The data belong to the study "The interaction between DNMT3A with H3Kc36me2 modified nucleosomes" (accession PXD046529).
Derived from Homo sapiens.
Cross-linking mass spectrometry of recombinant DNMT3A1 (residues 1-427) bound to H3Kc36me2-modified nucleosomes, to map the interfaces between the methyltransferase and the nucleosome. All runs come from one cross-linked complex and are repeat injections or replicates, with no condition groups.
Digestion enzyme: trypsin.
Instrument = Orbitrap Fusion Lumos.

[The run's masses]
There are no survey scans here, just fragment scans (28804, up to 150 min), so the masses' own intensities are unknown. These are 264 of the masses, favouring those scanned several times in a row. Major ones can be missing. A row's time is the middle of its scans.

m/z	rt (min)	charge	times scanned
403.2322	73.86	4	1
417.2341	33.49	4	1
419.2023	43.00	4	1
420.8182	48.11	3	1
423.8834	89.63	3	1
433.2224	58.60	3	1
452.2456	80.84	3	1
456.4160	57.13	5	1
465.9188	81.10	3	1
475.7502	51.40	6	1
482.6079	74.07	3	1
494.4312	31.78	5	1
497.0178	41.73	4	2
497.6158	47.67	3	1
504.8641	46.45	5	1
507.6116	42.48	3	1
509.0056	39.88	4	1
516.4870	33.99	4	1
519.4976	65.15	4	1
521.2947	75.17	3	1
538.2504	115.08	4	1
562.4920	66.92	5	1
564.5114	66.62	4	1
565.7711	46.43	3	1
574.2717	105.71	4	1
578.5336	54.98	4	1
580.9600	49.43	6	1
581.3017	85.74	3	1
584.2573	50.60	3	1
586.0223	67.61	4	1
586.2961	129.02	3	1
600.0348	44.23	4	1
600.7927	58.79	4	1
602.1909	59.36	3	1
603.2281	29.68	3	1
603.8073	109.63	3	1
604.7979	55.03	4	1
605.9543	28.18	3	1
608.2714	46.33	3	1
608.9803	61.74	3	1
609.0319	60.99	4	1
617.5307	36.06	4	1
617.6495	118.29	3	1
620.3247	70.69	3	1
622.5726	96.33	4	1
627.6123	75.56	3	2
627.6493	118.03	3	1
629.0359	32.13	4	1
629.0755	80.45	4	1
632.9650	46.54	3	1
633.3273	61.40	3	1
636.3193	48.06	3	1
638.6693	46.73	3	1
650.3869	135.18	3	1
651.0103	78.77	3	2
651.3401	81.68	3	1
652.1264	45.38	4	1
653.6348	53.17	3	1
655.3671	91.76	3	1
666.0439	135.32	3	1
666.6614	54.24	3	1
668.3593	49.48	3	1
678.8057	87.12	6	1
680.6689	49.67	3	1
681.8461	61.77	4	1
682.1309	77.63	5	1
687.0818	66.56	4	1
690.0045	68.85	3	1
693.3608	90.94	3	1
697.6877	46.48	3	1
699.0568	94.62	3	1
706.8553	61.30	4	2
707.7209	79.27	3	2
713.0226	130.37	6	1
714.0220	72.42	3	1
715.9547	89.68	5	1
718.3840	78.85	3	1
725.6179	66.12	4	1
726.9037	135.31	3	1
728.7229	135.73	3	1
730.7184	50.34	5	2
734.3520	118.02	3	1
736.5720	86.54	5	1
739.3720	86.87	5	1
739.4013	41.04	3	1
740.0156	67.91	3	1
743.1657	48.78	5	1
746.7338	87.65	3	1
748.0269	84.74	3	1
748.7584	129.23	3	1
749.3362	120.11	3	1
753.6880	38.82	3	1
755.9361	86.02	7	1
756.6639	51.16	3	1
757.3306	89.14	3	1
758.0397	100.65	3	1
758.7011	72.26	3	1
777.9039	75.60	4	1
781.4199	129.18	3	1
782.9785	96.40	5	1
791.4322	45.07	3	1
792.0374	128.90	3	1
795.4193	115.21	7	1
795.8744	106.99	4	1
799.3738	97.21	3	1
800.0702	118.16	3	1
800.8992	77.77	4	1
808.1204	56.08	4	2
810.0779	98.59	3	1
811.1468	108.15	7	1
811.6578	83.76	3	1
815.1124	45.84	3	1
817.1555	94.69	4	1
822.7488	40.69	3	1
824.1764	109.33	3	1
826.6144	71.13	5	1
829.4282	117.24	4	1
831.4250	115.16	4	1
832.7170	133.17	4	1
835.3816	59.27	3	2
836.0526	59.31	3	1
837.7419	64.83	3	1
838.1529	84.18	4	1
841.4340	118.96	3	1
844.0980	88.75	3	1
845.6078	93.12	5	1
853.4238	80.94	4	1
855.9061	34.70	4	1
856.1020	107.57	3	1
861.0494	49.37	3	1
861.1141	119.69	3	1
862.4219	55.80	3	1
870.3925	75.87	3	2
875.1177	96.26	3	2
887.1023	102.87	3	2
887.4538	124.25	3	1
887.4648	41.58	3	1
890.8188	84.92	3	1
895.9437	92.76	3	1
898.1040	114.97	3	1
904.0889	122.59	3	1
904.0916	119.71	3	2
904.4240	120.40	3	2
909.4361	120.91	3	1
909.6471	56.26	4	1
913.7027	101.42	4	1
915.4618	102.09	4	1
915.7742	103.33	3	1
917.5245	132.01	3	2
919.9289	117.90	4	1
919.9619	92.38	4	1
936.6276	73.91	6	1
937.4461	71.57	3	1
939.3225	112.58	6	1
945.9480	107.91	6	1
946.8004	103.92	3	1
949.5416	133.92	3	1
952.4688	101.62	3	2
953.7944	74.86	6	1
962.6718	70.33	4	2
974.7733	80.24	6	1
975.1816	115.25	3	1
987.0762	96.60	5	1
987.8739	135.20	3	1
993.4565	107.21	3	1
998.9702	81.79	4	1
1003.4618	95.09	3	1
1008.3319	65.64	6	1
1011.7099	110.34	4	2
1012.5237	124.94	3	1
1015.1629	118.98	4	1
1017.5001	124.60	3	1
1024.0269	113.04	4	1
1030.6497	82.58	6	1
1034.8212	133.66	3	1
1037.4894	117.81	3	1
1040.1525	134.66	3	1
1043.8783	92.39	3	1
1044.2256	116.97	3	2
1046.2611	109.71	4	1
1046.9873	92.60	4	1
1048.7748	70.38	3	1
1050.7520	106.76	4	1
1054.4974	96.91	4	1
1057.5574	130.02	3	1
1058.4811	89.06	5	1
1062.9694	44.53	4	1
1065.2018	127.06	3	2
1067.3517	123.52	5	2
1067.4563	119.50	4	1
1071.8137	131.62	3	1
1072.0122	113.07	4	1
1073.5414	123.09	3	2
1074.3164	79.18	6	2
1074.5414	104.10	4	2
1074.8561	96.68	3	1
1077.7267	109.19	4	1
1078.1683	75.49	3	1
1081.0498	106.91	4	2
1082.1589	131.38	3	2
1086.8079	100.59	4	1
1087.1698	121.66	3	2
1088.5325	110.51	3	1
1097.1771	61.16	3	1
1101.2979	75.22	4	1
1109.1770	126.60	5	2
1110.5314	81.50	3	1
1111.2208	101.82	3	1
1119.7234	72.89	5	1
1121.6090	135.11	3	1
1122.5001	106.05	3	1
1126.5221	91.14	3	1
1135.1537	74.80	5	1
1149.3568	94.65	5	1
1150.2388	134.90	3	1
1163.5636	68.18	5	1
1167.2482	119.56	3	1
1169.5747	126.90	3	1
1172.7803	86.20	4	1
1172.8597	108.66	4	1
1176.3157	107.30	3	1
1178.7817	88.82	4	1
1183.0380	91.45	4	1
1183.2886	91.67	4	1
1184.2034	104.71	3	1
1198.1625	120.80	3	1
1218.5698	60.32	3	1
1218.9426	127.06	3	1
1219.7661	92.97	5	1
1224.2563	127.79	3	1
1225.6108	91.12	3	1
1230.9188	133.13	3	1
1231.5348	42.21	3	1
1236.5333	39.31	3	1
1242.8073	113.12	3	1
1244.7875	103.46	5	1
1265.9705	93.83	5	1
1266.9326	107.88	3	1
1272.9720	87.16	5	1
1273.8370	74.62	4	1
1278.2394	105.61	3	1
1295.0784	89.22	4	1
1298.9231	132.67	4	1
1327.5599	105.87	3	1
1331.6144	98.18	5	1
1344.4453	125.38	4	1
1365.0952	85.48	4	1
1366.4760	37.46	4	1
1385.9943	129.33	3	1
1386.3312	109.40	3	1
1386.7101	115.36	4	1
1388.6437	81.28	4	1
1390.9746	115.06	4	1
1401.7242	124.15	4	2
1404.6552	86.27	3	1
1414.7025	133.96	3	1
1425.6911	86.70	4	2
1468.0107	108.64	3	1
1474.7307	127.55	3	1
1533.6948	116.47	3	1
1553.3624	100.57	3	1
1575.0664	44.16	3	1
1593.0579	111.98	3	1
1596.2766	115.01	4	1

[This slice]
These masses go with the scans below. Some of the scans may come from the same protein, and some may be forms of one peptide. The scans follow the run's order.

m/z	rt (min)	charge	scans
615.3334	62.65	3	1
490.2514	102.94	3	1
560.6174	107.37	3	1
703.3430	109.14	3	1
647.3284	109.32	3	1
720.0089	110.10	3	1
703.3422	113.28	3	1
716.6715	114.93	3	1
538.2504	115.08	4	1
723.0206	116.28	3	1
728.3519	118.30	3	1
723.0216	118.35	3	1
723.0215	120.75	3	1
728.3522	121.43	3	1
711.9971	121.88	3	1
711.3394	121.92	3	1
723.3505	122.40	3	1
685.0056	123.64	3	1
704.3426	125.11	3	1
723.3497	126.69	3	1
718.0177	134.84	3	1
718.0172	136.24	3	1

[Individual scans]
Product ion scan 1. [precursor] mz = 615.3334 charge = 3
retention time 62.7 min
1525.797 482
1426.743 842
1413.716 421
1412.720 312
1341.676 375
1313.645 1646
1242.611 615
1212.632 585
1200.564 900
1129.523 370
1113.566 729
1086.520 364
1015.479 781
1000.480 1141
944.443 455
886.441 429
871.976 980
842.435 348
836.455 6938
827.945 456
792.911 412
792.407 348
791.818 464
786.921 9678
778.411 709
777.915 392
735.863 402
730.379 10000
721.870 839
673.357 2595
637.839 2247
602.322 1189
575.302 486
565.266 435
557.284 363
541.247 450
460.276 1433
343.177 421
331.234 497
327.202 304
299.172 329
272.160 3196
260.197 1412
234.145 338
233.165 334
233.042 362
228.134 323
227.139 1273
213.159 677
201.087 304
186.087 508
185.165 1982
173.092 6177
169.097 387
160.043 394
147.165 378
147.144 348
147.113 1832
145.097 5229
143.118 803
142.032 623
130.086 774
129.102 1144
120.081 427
Labelled peaks:
- y1, 147.113
- y2, 260.197
- y3, 331.234
- y4, 460.276
- y5, 575.302
- y11++, 602.322
- y12++, 637.839
- y13++, 673.357
- y14++, 730.379
- y15++, 786.921
- y16++, 836.455
- y17++, 871.976
- b2, 173.092
- b3, 272.160
- y1-H2O, 129.102
- y1-NH3, 130.086
- y14-NH3++, 721.870
- y15-H2O++, 777.915
- y15-NH3++, 778.411
- y16-NH3++, 827.945
- a2, 145.097
- int. VI-CO, 185.165
- int. NA, 186.087
- int. EA, 201.087
- int. VI, 213.159
- int. IN, 228.134
- int. INA, 299.172
- int. VIN, 327.202
Rank 1: TAVINAASGRQTVDEALK - 99%
From: Maltose/maltodextrin-binding periplasmic protein (malE, P0AEX9, Escherichia coli)

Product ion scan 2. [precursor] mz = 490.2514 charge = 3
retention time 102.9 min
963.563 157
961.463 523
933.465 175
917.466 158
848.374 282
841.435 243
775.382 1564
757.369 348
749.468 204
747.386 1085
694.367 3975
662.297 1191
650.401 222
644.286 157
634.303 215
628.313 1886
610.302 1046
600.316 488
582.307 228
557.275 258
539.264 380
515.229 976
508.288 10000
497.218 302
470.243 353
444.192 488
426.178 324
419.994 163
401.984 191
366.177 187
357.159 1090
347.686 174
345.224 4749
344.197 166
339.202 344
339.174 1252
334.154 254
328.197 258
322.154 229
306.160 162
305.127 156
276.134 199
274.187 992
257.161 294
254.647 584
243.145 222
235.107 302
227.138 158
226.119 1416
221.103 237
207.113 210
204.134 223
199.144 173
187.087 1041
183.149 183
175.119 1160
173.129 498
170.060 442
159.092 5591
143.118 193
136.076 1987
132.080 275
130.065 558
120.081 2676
Labelled peaks:
- y1, 175.119
- y2, 274.187
- y3, 345.224
- y4, 508.288
- y4++, 254.647
- y5, 694.367
- y5++, 347.686
- y6, 841.435
- b3, 339.202
- b4, 470.243
- b5, 557.275
- b6, 628.313
- b7, 775.382
- b8, 961.463
- y2-NH3, 257.161
- y3-NH3, 328.197
- y5-NH3++, 339.174
- b5-H2O, 539.264
- b6-H2O, 610.302
- b7-H2O, 757.369
- a2, 183.149
- a6, 600.316
- a7, 747.386
- a8, 933.465
- int. YA-CO, 207.113
- int. PQ, 226.119
- int. YA, 235.107
- int. FW-CO, 306.160
- int. FW, 334.154
- int. PQM, 357.159
- int. PQMS, 444.192
- int. FWY, 497.218
- int. PQMSA, 515.229
- int. PQMSAF, 662.297
- Imm-F, 120.081
- Imm-Y, 136.076
- Imm-W, 159.092
Rank 1: IPQMSAFWYAVR - 99%
From: Maltose/maltodextrin-binding periplasmic protein (malE, P0AEX9, Escherichia coli)

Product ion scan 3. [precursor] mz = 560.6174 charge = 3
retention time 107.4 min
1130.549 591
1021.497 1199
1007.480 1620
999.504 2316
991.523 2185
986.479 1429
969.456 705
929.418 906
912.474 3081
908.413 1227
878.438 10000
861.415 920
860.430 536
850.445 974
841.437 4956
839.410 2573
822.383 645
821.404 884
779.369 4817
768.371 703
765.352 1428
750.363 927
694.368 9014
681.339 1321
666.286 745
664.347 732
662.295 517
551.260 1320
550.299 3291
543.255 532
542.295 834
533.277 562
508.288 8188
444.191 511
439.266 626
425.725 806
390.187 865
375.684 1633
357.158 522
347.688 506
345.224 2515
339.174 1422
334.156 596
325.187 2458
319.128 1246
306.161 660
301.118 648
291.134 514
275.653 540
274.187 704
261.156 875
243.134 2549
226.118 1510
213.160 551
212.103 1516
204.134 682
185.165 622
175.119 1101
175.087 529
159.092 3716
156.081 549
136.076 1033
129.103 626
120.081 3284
Relative to scan 2, this peptide measures about 211.10 Da heavier. The peaks in common include scan 2's y1, y2, y3, y4, y5, y5++ and y6. Shifted by that mass: that scan's b3 to 550.299 (b5 here), b4 to 681.339 (b6 here), b5 to 768.371 (b7 here), b6 to 839.410 (b8 here), b7 to 986.479 (b9 here).
Labelled peaks:
- y1, 175.119
- y2, 274.187
- y3, 345.224
- y4, 508.288
- y5, 694.368
- y5++, 347.688
- y6, 841.437
- y7, 912.474
- y8, 999.504
- y9, 1130.549
- b2, 212.103
- b3, 325.187
- b5, 550.299
- b6, 681.339
- b7, 768.371
- b8, 839.410
- b9, 986.479
- y5-NH3++, 339.174
- b5-NH3, 533.277
- b7-H2O, 750.363
- b8-H2O, 821.404
- b8-NH3, 822.383
- b9-NH3, 969.456
- int. PQ, 226.118
- int. FW-CO, 306.161
- int. FW, 334.156
- int. PQM, 357.158
- int. PQMS, 444.191
- int. PQMSAF, 662.295
- Imm-F, 120.081
- Imm-Y, 136.076
- Imm-W, 159.092
Rank 1: PNIPQMSAFWYAVR - 99%
From: Maltose/maltodextrin-binding periplasmic protein (malE, P0AEX9, Escherichia coli)

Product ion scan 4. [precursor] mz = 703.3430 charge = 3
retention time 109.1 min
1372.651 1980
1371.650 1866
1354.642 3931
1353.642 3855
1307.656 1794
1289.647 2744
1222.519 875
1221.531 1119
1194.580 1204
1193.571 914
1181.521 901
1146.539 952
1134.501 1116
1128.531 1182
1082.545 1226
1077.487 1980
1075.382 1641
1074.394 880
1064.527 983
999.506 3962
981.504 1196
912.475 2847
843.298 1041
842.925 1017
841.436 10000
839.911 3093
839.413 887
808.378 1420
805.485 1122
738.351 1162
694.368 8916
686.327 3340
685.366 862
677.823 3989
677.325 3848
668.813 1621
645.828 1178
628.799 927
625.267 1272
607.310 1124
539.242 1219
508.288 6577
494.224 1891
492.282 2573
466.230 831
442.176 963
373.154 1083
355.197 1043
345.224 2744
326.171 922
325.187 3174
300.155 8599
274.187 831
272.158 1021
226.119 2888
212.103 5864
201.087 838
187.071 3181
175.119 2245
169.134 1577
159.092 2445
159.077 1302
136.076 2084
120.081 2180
Labelled peaks: no ion series assigned
Rank 1: none found

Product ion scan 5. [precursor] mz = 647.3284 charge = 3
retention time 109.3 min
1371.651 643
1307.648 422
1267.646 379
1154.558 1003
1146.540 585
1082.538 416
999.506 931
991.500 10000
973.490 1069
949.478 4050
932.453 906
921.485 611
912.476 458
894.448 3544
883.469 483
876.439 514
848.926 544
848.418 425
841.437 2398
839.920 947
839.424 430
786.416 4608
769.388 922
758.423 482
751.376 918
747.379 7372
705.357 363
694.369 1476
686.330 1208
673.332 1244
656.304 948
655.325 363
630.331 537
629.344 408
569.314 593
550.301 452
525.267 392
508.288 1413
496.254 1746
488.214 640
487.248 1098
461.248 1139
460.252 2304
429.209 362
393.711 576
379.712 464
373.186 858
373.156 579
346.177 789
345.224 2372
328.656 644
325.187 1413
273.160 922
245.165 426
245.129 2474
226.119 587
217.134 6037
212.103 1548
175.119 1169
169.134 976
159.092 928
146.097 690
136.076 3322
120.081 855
Relative to scan 3, this peptide measures about 260.13 Da heavier. Shared peaks include scan 3's y1, y3, y4, y5, y6, y7 and y8.
Labelled peaks:
- y1, 175.119
- y3, 345.224
- y4, 508.288
- y5, 694.369
- y6, 841.437
- y7, 912.476
- y8, 999.506
- y9, 1146.540
- y11, 1371.651
- y11++, 686.330
- y14++, 848.418
- b2, 245.129
- b5, 569.314
- y9-CH4SO, 1082.538
- y11-CH4SO, 1307.648
- int. PNI, 325.187
- int. PQM(+15.99), 373.156
- int. PNIPQ, 550.301
- Imm-F, 120.081
- Imm-Y, 136.076
- Imm-W, 159.092
- y14++ iso1, 848.926
Rank 1: IMPNIPQM(+15.99)SAFWYAVR - 90%
From: Maltose/maltodextrin-binding periplasmic protein (malE, P0AEX9, Escherichia coli)

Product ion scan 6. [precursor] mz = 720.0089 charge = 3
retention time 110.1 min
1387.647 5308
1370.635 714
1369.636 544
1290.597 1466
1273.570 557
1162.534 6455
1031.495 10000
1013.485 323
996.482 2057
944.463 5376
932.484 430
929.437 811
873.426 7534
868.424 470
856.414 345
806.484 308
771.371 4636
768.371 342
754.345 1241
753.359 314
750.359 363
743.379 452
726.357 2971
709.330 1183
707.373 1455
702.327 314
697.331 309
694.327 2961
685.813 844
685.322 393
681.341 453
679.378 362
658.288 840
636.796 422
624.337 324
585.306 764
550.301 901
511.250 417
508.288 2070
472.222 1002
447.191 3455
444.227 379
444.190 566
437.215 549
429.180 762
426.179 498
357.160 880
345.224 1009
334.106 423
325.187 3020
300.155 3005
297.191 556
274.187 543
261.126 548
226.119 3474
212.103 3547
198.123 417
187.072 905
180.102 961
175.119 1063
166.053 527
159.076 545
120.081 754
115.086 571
Compared with scan 5, this peptide measures about 218.04 Da heavier. The peaks in common include scan 5's y1, y3 and y4.
Labelled peaks:
- y1, 175.119
- y2, 274.187
- y3, 345.224
- y4, 508.288
- y5, 726.357
- y6, 873.426
- y6++, 437.215
- y7, 944.463
- y8, 1031.495
- y9, 1162.534
- y10, 1290.597
- y11, 1387.647
- y11++, 694.327
- y14++, 856.414
- b2, 187.072
- b3, 300.155
- b4, 447.191
- b6, 658.288
- b7, 771.371
- b8, 868.424
- b9, 996.482
- y5-NH3, 709.330
- y8-H2O, 1013.485
- y10-NH3, 1273.570
- y10-H2O++, 636.796
- y11-H2O, 1369.636
- y11-H2O++, 685.322
- y11-NH3++, 685.813
- b4-H2O, 429.180
- b7-CH4SO, 707.373
- b7-H2O, 753.359
- b7-NH3, 754.345
- b9-CH4SO, 932.484
- a2, 159.076
- a7, 743.379
- int. PQ-CO, 198.123
- int. PN, 212.103
- int. PQ, 226.119
- int. IM(+15.99), 261.126
- int. PNI, 325.187
- int. PQM, 357.160
- int. PQMS, 444.190
- int. IM(+15.99)PN, 472.222
- int. PNIPQ, 550.301
- int. PNIPQM, 681.341
- Imm-F, 120.081
- y11-H2O iso1, 1370.635
Rank 1: GEIM(+15.99)PNIPQMSAFW(+31.99)YAVR - 90%
From: Maltose/maltodextrin-binding periplasmic protein (malE, P0AEX9, Escherichia coli)

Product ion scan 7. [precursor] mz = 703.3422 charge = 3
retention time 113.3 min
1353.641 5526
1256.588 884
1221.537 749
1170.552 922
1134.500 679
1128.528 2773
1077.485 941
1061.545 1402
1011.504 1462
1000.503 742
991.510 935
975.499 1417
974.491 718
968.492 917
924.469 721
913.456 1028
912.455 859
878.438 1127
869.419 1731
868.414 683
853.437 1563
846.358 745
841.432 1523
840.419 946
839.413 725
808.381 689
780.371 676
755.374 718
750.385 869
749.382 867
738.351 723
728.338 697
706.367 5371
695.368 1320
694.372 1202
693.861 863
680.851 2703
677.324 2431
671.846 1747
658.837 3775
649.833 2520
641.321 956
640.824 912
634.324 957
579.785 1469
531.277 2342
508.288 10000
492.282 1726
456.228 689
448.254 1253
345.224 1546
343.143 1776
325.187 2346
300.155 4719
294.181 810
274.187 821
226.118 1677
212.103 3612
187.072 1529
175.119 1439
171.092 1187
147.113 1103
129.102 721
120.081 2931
Relative to scan 6, this peptide measures about 50.00 Da lighter. The peaks in common include scan 6's b2, b3, y1, y2, y3 and y4.
Labelled peaks:
- y1, 175.119
- y2, 274.187
- y3, 345.224
- y4, 508.288
- y5, 694.372
- y6, 841.432
- y9, 1128.528
- y10, 1256.588
- y11, 1353.641
- y11++, 677.324
- y14++, 839.413
- y16+++, 641.321
- b2, 187.072
- b3, 300.155
- b7, 755.374
- b7-NH3, 738.351
- int. PNI, 325.187
- int. MPN, 343.143
- int. IMPN, 456.228
- Imm-F, 120.081
Rank 1: GEIMPNIPQM(+15.99)S(-18.01)AFWYAVR - 90%
From: Maltose/maltodextrin-binding periplasmic protein (malE, P0AEX9, Escherichia coli)

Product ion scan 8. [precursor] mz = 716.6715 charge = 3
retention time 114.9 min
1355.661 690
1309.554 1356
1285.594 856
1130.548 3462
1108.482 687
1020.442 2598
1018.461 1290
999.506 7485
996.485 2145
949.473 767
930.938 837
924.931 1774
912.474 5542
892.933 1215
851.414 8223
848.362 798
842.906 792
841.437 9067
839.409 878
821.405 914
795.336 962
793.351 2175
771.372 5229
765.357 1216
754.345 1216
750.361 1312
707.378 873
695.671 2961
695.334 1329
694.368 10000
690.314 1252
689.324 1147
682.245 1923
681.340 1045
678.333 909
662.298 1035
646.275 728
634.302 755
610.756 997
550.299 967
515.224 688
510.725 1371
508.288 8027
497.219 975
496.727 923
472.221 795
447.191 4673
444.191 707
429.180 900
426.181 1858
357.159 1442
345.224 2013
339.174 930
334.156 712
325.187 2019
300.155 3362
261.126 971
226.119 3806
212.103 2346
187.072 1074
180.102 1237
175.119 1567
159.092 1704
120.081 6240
Labelled peaks: no ion series assigned
Rank 1: no peptide assigned

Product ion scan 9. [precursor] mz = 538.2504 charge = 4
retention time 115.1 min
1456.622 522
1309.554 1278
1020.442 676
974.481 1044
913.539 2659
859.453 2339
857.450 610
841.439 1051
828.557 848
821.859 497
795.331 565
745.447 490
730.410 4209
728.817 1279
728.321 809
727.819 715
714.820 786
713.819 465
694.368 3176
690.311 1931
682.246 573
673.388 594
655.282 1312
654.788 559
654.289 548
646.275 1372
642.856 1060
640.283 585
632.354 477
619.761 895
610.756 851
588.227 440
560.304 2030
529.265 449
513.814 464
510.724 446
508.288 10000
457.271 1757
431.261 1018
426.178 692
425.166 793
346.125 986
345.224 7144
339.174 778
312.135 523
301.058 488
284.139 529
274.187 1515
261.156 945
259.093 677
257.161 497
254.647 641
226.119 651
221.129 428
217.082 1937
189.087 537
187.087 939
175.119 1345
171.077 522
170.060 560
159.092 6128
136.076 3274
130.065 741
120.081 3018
Compared with scan 6, the neutral mass is about 8.03 Da lighter. The peaks in common include scan 6's y1, y2, y3 and y4.
Labelled peaks:
- y1, 175.119
- y2, 274.187
- y3, 345.224
- y4, 508.288
- y4++, 254.647
- y5, 694.368
- y6, 841.439
- b6, 682.246
- b7, 795.331
- b9, 1020.442
- b12, 1309.554
- b13, 1456.622
- y2-NH3, 257.161
- y5-NH3++, 339.174
- int. PQ, 226.119
- Imm-F, 120.081
- Imm-Y, 136.076
- Imm-W, 159.092
Rank 1: GEIM(+15.99)PNIPQMSAFWYAVR plus an aluminium ion in place of three protons (+23.958 Da), site not determined - 85%
From: Maltose/maltodextrin-binding periplasmic protein (malE, P0AEX9, Escherichia coli)

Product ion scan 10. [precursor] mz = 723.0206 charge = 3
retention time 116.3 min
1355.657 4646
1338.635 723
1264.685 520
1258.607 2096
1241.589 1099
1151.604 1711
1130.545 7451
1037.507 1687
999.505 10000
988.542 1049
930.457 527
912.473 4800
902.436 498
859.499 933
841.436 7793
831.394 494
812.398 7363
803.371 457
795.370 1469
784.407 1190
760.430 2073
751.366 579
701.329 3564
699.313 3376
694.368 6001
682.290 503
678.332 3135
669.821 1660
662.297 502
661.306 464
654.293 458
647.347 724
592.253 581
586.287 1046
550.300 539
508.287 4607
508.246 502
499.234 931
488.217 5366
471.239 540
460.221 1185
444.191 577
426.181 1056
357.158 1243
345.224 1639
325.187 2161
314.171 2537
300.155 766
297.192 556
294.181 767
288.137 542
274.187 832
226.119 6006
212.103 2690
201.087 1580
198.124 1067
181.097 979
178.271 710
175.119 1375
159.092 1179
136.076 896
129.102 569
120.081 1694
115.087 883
Against scan 3, this peptide measures about 487.21 Da heavier. Recurring here: that scan's y2, y3, y4, y5, y6, y7, y8 and y9. Shifted by that mass: scan 3's b2 to 699.313 (b6 here), b3 to 812.398 (b7 here), b5 to 1037.507 (b9 here).
Labelled peaks:
- y1, 175.119
- y2, 274.187
- y3, 345.224
- y4, 508.287
- y5, 694.368
- y6, 841.436
- y7, 912.473
- y8, 999.505
- y9, 1130.545
- y10, 1258.607
- y11, 1355.657
- y11++, 678.332
- b3, 300.155
- b4, 488.217
- b6, 699.313
- b7, 812.398
- b9, 1037.507
- y10-NH3, 1241.589
- y11-NH3, 1338.635
- y11-NH3++, 669.821
- b6-NH3, 682.290
- b7-NH3, 795.370
- a4, 460.221
- a7, 784.407
- int. PQ-CO, 198.124
- int. PN, 212.103
- int. PQ, 226.119
- int. PNI, 325.187
- int. PQM, 357.158
- int. PQMS, 444.191
- int. PNIPQ, 550.300
- int. PQMSAF, 662.297
- Imm-F, 120.081
- Imm-Y, 136.076
- Imm-W, 159.092
Rank 1: GEIM(+57.02)PNIPQMSAFWYAVR - 70%
From: Maltose/maltodextrin-binding periplasmic protein (malE, P0AEX9, Escherichia coli), if the peptide is right

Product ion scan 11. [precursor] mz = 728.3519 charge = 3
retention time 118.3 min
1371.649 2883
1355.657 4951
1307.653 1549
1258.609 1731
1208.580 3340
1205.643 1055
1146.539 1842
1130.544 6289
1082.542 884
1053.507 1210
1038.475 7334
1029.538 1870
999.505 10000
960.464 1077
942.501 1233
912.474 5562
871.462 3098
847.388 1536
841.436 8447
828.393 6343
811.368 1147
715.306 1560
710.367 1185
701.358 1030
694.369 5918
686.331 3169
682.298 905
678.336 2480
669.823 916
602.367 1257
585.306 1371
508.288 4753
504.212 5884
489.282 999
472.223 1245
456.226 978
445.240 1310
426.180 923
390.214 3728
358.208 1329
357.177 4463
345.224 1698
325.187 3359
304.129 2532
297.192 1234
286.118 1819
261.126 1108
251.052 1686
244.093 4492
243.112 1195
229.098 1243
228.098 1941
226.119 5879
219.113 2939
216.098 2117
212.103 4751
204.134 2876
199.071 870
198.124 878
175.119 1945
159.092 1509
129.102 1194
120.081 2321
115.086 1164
Labelled peaks:
- y1, 175.119
- y3, 345.224
- y4, 508.288
- y5, 694.369
- y6, 841.436
- y7, 912.474
- y8, 999.505
- y9, 1130.544
- y10, 1258.609
- y11, 1355.657
- y11++, 678.336
- b2, 244.093
- b3, 357.177
- b4, 504.212
- b6, 715.306
- b7, 828.393
- b9, 1053.507
- y11-NH3++, 669.823
- b7-NH3, 811.368
- a2, 216.098
- int. PQ-CO, 198.124
- int. PN, 212.103
- int. AF, 219.113
- int. PQ, 226.119
- int. IM(+15.99), 261.126
- int. PNI, 325.187
- int. IM(+15.99)PN, 472.223
- Imm-F, 120.081
- Imm-W, 159.092
Rank 1: (+57.02)-GEIM(+15.99)PNIPQMSAFWYAVR - 50%; or GE(+57.02)IM(+15.99)PNIPQMSAFWYAVR - 25%
The doubt is over which residue is modified.
From: Maltose/maltodextrin-binding periplasmic protein (malE, P0AEX9, Escherichia coli), if the peptide is right

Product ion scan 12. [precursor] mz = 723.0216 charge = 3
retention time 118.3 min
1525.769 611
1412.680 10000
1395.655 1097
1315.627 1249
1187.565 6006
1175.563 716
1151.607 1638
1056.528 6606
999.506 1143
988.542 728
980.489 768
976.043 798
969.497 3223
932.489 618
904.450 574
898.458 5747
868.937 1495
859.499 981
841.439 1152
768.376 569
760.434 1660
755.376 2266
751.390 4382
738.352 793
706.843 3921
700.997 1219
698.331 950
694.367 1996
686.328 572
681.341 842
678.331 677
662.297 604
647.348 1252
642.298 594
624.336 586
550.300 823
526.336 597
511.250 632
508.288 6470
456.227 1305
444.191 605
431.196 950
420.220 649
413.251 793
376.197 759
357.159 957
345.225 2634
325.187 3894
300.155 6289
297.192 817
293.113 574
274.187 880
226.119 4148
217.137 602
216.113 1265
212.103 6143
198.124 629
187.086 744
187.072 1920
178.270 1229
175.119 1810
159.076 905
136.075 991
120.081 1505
Labelled peaks: no ion series assigned
Rank 1: not identified

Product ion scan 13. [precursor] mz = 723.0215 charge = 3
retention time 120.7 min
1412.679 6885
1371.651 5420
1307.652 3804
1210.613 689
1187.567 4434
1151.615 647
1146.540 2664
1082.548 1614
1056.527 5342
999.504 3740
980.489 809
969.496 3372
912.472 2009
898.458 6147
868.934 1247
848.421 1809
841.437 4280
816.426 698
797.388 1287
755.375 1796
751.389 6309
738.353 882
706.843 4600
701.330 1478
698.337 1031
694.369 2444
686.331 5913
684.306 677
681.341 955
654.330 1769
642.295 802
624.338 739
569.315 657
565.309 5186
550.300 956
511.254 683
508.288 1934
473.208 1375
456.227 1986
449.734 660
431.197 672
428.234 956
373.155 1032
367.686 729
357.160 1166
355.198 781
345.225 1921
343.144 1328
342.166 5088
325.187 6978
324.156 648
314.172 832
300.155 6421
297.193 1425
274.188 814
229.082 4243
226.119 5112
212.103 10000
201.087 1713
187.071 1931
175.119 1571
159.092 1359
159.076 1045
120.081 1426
Labelled peaks: no ion series assigned
Rank 1: unidentified

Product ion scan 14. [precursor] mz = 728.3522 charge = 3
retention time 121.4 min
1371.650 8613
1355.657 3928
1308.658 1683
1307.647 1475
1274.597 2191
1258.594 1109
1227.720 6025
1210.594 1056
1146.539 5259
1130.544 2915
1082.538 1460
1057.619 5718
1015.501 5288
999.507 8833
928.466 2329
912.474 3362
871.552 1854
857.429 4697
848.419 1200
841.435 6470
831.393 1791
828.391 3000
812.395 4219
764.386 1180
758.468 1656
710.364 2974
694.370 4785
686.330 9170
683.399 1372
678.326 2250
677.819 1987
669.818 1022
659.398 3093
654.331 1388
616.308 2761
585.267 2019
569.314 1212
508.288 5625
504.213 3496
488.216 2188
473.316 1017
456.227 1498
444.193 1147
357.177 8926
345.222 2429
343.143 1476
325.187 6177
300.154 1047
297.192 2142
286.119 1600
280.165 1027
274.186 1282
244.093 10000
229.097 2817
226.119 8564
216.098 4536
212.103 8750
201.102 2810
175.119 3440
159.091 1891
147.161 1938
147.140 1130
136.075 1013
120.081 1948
Labelled peaks:
- y1, 175.119
- y2, 274.186
- y3, 345.222
- y4, 508.288
- y5, 694.370
- y6, 841.435
- y7, 912.474
- y8, 999.507
- y9, 1146.539
- y10, 1274.597
- y11, 1371.650
- y11++, 686.330
- y14++, 848.419
- b2, 244.093
- b3, 357.177
- b4, 488.216
- b5, 585.267
- b7, 812.395
- y9-CH4SO, 1082.538
- y10-CH4SO, 1210.594
- y11-CH4SO, 1307.647
- y11-CH4SO++, 654.331
- y11-NH3++, 677.819
- a2, 216.098
- int. PN, 212.103
- int. PQ, 226.119
- int. PNI, 325.187
- int. MPN, 343.143
- int. IMPN, 456.227
- Imm-F, 120.081
- Imm-Y, 136.075
- Imm-W, 159.091
- y11-NH3++ iso1, 678.326
- y11-CH4SO iso1, 1308.658
Rank 1: (+57.02)-GEIMPNIPQM(+15.99)SAFWYAVR - 40%; or GE(+57.02)IMPNIPQM(+15.99)SAFWYAVR - 15%; or (+57.02)-GEIMPNIPQMSAFW(+15.99)YAVR - 10%
The doubt is over which residue is modified.
From: Maltose/maltodextrin-binding periplasmic protein (malE, P0AEX9, Escherichia coli), if the peptide is right

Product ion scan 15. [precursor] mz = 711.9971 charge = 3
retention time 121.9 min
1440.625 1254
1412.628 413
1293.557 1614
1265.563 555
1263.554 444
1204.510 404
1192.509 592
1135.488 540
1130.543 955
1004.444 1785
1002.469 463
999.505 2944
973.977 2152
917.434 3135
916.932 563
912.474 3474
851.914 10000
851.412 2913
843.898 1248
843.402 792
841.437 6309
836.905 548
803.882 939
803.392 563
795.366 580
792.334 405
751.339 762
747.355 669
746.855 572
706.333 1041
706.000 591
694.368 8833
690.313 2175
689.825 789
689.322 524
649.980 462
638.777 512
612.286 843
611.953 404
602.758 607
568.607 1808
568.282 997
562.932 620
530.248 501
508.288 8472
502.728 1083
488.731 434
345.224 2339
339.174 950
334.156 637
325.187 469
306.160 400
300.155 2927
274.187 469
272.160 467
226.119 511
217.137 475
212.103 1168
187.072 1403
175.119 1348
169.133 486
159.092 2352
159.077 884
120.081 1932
Labelled peaks: no ion series assigned
Rank 1: no reliable match

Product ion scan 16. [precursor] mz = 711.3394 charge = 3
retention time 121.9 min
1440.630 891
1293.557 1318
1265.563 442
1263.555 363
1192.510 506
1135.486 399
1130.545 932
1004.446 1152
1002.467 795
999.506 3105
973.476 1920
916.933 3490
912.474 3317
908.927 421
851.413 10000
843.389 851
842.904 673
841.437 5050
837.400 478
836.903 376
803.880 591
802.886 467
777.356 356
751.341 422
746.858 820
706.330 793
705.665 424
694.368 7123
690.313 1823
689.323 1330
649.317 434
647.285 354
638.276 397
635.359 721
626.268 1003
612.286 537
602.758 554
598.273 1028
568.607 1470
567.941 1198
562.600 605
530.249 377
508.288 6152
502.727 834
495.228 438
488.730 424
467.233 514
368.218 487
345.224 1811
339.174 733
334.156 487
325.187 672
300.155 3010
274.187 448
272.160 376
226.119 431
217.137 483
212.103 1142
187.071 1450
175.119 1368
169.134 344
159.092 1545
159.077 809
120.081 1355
Labelled peaks: no ion series assigned
Rank 1: unidentified

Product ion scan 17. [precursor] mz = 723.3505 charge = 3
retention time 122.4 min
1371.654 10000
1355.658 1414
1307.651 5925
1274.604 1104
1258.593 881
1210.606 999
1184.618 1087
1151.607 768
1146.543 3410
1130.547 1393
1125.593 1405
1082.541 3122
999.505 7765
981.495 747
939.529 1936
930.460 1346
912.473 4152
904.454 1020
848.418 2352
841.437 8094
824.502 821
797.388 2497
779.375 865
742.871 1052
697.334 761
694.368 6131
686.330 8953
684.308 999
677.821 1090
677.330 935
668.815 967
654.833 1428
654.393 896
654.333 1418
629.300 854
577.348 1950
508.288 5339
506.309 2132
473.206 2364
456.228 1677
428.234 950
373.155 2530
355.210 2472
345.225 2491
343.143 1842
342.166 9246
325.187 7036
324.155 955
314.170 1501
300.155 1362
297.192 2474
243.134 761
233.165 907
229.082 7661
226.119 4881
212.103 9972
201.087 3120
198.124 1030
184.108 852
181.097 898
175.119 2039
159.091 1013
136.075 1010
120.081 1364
Against scan 6, this peptide measures about 10.02 Da heavier. The peaks in common include that scan's y1, y3 and y4.
Labelled peaks:
- y1, 175.119
- y3, 345.225
- y4, 508.288
- y5, 694.368
- y6, 841.437
- y7, 912.473
- y8, 999.505
- y9, 1146.543
- y10, 1274.604
- y11, 1371.654
- y11++, 686.330
- y12++, 742.871
- y14++, 848.418
- b2, 229.082
- b3, 342.166
- b4, 473.206
- b6, 684.308
- b7, 797.388
- y8-H2O, 981.495
- y9-CH4SO, 1082.541
- y10-CH4SO, 1210.606
- y11-CH4SO, 1307.651
- y11-CH4SO++, 654.333
- y11-NH3++, 677.821
- b3-H2O, 324.155
- b7-H2O, 779.375
- a2, 201.087
- a3, 314.170
- int. PN-CO, 184.108
- int. PQ-CO, 198.124
- int. PN, 212.103
- int. PQ, 226.119
- int. EI, 243.134
- int. PNI, 325.187
- int. MPN, 343.143
- int. PQM(+15.99), 373.155
- int. IMPN, 456.228
- int. PNIPQM(+15.99), 697.334
- Imm-F, 120.081
- Imm-Y, 136.075
- Imm-W, 159.091
- y11-CH4SO++ iso1, 654.833
Rank 1: (+42.01)-GEIMPNIPQM(+15.99)SAFWYAVR - 75%; or (+42.01)-GEIMPNIP(+15.99)QMSAFWYAVR - 5%
The doubt is over which residue is modified.
From: Maltose/maltodextrin-binding periplasmic protein (malE, P0AEX9, Escherichia coli), if the peptide is right

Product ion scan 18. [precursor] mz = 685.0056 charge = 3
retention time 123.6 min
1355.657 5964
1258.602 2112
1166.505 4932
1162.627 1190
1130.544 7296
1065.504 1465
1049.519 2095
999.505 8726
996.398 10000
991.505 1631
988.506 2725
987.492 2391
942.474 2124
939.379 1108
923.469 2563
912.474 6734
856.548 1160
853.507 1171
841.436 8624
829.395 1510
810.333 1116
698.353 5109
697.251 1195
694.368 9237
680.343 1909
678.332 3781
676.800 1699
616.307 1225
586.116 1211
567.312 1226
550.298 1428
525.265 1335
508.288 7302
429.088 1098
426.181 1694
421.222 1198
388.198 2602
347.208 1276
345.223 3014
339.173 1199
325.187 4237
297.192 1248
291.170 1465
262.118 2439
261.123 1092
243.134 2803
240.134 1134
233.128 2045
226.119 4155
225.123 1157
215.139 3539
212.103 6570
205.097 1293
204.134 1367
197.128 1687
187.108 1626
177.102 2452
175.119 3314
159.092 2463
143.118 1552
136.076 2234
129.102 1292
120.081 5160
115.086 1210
Against scan 3, the neutral mass is about 373.16 Da heavier. Recurring here: that scan's y1, y3, y4, y5, y6, y7, y8 and y9. Moved by the same mass: that scan's b3 to 698.353 (b6 here), b5 to 923.469 (b8 here).
Labelled peaks:
- y1, 175.119
- y3, 345.223
- y4, 508.288
- y5, 694.368
- y6, 841.436
- y6++, 421.222
- y7, 912.474
- y8, 999.505
- y9, 1130.544
- y10, 1258.602
- y11, 1355.657
- y11++, 678.332
- b2, 243.134
- b6, 698.353
- b8, 923.469
- y5-NH3++, 339.173
- b2-H2O, 225.123
- b6-H2O, 680.343
- a2, 215.139
- int. PN, 212.103
- int. PQ, 226.119
- int. PNI, 325.187
- int. PNIPQ, 550.298
- Imm-F, 120.081
- Imm-Y, 136.076
- Imm-W, 159.092
Rank 1: EIMPNIPQMSAFWYAVR - 99%
From: Maltose/maltodextrin-binding periplasmic protein (malE, P0AEX9, Escherichia coli)

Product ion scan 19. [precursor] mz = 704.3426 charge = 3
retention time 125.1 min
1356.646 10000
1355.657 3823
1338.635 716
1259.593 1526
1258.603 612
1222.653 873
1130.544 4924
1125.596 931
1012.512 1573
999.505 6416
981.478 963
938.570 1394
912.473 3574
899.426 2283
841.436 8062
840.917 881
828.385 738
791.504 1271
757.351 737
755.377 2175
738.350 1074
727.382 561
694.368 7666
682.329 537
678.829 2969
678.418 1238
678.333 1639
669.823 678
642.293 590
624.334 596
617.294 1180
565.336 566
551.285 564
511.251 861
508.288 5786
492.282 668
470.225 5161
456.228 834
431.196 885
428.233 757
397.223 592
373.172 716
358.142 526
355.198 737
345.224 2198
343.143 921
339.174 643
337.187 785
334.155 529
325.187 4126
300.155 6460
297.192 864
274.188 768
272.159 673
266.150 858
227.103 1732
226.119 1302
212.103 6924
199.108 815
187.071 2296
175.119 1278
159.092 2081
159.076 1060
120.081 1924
Against scan 18, the neutral mass is about 58.01 Da heavier. Recurring here: scan 18's y1, y3, y4, y5, y6, y7, y8 and y9. Moved by the same mass: scan 18's b8 to 981.478 (b9 here).
Labelled peaks:
- y1, 175.119
- y2, 274.188
- y3, 345.224
- y4, 508.288
- y5, 694.368
- y6, 841.436
- y7, 912.473
- y8, 999.505
- y9, 1130.544
- y10, 1259.593
- y11, 1356.646
- y11++, 678.829
- y14++, 840.917
- b2, 187.071
- b3, 300.155
- b4, 431.196
- b6, 642.293
- b7, 755.377
- b9, 981.478
- y5-NH3++, 339.174
- y11-H2O, 1338.635
- y11-H2O++, 669.823
- b7-NH3, 738.350
- a2, 159.076
- a3, 272.159
- a7, 727.382
- int. PQ(+0.98)-CO, 199.108
- int. PN, 212.103
- int. PQ(+0.98), 227.103
- int. PNI, 325.187
- int. FW, 334.155
- int. MPN, 343.143
- int. PQ(+0.98)M, 358.142
- int. IMPN, 456.228
- int. PNIPQ(+0.98), 551.285
- Imm-F, 120.081
- Imm-W, 159.092
Rank 1: GEIMPNIPQ(+0.98)MSAFWYAVR - 90%
From: Maltose/maltodextrin-binding periplasmic protein (malE, P0AEX9, Escherichia coli)

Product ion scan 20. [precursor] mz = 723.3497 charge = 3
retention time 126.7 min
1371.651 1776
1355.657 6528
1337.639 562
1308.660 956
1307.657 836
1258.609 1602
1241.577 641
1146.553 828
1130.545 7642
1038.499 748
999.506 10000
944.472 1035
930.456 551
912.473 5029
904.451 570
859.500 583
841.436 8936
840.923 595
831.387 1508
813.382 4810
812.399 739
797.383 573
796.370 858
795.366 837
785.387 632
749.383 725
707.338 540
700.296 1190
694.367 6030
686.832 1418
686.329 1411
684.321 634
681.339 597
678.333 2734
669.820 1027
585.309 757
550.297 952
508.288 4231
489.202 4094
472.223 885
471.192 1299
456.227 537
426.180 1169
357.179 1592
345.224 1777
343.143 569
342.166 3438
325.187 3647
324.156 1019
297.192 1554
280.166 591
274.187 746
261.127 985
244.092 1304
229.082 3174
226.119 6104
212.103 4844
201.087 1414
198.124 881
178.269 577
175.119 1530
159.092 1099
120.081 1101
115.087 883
Compared with scan 6, this peptide measures about 10.02 Da heavier. Shared peaks include that scan's y1, y2, y3 and y4.
Labelled peaks:
- y1, 175.119
- y2, 274.187
- y3, 345.224
- y4, 508.288
- y5, 694.367
- y6, 841.436
- y7, 912.473
- y8, 999.506
- y9, 1130.545
- y10, 1258.609
- y11, 1355.657
- y11++, 678.333
- b2, 229.082
- b3, 342.166
- b4, 489.202
- b6, 700.296
- b7, 813.382
- b9, 1038.499
- y10-NH3, 1241.577
- y11-H2O, 1337.639
- y11-NH3++, 669.820
- b3-H2O, 324.156
- b4-H2O, 471.192
- b7-CH4SO, 749.383
- b7-H2O, 795.366
- a2, 201.087
- a7, 785.387
- int. PQ-CO, 198.124
- int. PN, 212.103
- int. PQ, 226.119
- int. IM(+15.99), 261.127
- int. PNI, 325.187
- int. IM(+15.99)PN, 472.223
- int. PNIPQ, 550.297
- int. PNIPQM, 681.339
- Imm-F, 120.081
- Imm-W, 159.092
- b7-H2O iso1, 796.370
Rank 1: (+42.01)-GEIM(+15.99)PNIPQMSAFWYAVR - 75%
From: Maltose/maltodextrin-binding periplasmic protein (malE, P0AEX9, Escherichia coli), if the peptide is right

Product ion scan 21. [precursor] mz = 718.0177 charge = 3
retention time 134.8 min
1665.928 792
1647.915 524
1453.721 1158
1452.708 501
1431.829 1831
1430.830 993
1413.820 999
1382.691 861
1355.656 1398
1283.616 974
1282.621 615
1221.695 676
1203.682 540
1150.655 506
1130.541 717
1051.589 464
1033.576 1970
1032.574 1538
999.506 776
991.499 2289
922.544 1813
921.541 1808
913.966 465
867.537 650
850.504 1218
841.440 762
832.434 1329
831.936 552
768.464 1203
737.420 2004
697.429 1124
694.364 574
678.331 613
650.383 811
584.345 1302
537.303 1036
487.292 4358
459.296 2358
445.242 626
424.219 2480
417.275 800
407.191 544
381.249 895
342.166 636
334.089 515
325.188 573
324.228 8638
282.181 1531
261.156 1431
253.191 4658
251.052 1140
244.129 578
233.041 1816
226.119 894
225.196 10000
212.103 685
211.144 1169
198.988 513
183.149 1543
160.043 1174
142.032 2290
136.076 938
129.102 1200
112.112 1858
Labelled peaks:
- y5, 694.364
- y6, 841.440
- y8, 999.506
- y9, 1130.541
- y11, 1355.656
- y11++, 678.331
- b3, 342.166
- Imm-Y, 136.076
Rank 1: (+42.01)-GEIMPNIPQMSAFWYAVR - 40%
From: Maltose/maltodextrin-binding periplasmic protein (malE, P0AEX9, Escherichia coli), if the peptide is right

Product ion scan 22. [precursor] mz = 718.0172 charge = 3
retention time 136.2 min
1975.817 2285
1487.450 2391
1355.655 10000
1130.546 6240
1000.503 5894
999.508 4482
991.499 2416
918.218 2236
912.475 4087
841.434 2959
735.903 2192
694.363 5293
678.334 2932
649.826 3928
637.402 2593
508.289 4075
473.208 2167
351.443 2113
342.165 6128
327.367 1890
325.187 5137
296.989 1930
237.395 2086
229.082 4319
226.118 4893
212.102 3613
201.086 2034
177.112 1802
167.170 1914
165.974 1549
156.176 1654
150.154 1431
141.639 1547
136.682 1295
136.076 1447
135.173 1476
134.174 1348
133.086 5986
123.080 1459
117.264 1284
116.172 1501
Relative to scan 19, this peptide measures about 41.02 Da heavier. Shared peaks include that scan's y4, y5, y6, y7, y8 and y9.
Labelled peaks:
- y4, 508.289
- y5, 694.363
- y6, 841.434
- y7, 912.475
- y8, 999.508
- y9, 1130.546
- y11, 1355.655
- y11++, 678.334
- b2, 229.082
- b3, 342.165
- b4, 473.208
- a2, 201.086
- int. PN, 212.102
- int. PQ, 226.118
- int. PNI, 325.187
- Imm-Y, 136.076
Rank 1: (+42.01)-GEIMPNIPQMSAFWYAVR - 90%
From: Maltose/maltodextrin-binding periplasmic protein (malE, P0AEX9, Escherichia coli)

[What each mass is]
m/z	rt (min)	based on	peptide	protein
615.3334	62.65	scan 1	TAVINAASGRQTVDEALK	malE
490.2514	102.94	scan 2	IPQMSAFWYAVR	malE
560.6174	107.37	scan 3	PNIPQMSAFWYAVR	malE
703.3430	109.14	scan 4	unknown	-
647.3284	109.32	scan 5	IMPNIPQM(+15.99)SAFWYAVR	malE
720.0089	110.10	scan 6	GEIM(+15.99)PNIPQMSAFW(+31.99)YAVR	malE
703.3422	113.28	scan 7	GEIMPNIPQM(+15.99)S(-18.01)AFWYAVR	malE
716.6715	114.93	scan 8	unknown	-
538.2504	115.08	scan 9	GEIM(+15.99)PNIPQMSAFWYAVR with an aluminium ion in place of three protons (+23.958 Da); the site is not settled	malE
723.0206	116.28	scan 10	GEIM(+57.02)PNIPQMSAFWYAVR (uncertain)	malE, if the peptide is right
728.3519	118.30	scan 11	(+57.02)-GEIM(+15.99)PNIPQMSAFWYAVR (only a guess)	malE, if the peptide is right
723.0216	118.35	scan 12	unknown	-
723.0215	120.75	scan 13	unknown	-
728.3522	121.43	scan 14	(+57.02)-GEIMPNIPQM(+15.99)SAFWYAVR (only a guess)	malE, if the peptide is right
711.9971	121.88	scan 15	unknown	-
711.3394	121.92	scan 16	unknown	-
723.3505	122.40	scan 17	(+42.01)-GEIMPNIPQM(+15.99)SAFWYAVR (uncertain)	malE, if the peptide is right
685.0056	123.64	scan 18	EIMPNIPQMSAFWYAVR	malE
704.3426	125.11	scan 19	GEIMPNIPQ(+0.98)MSAFWYAVR	malE
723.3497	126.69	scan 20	(+42.01)-GEIM(+15.99)PNIPQMSAFWYAVR (uncertain)	malE, if the peptide is right
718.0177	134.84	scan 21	(+42.01)-GEIMPNIPQMSAFWYAVR (only a guess)	malE, if the peptide is right
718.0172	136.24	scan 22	(+42.01)-GEIMPNIPQMSAFWYAVR	malE

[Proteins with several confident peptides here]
- Scans 1, 2, 3, 5, 6, 7, 9, 18, 19 and 22: 6 peptides of Maltose/maltodextrin-binding periplasmic protein (malE, P0AEX9, Escherichia coli). These scans cover residues 353-388 of its 396 residues. Scans 10, 11, 14, 17, 20 and 21 may belong here too.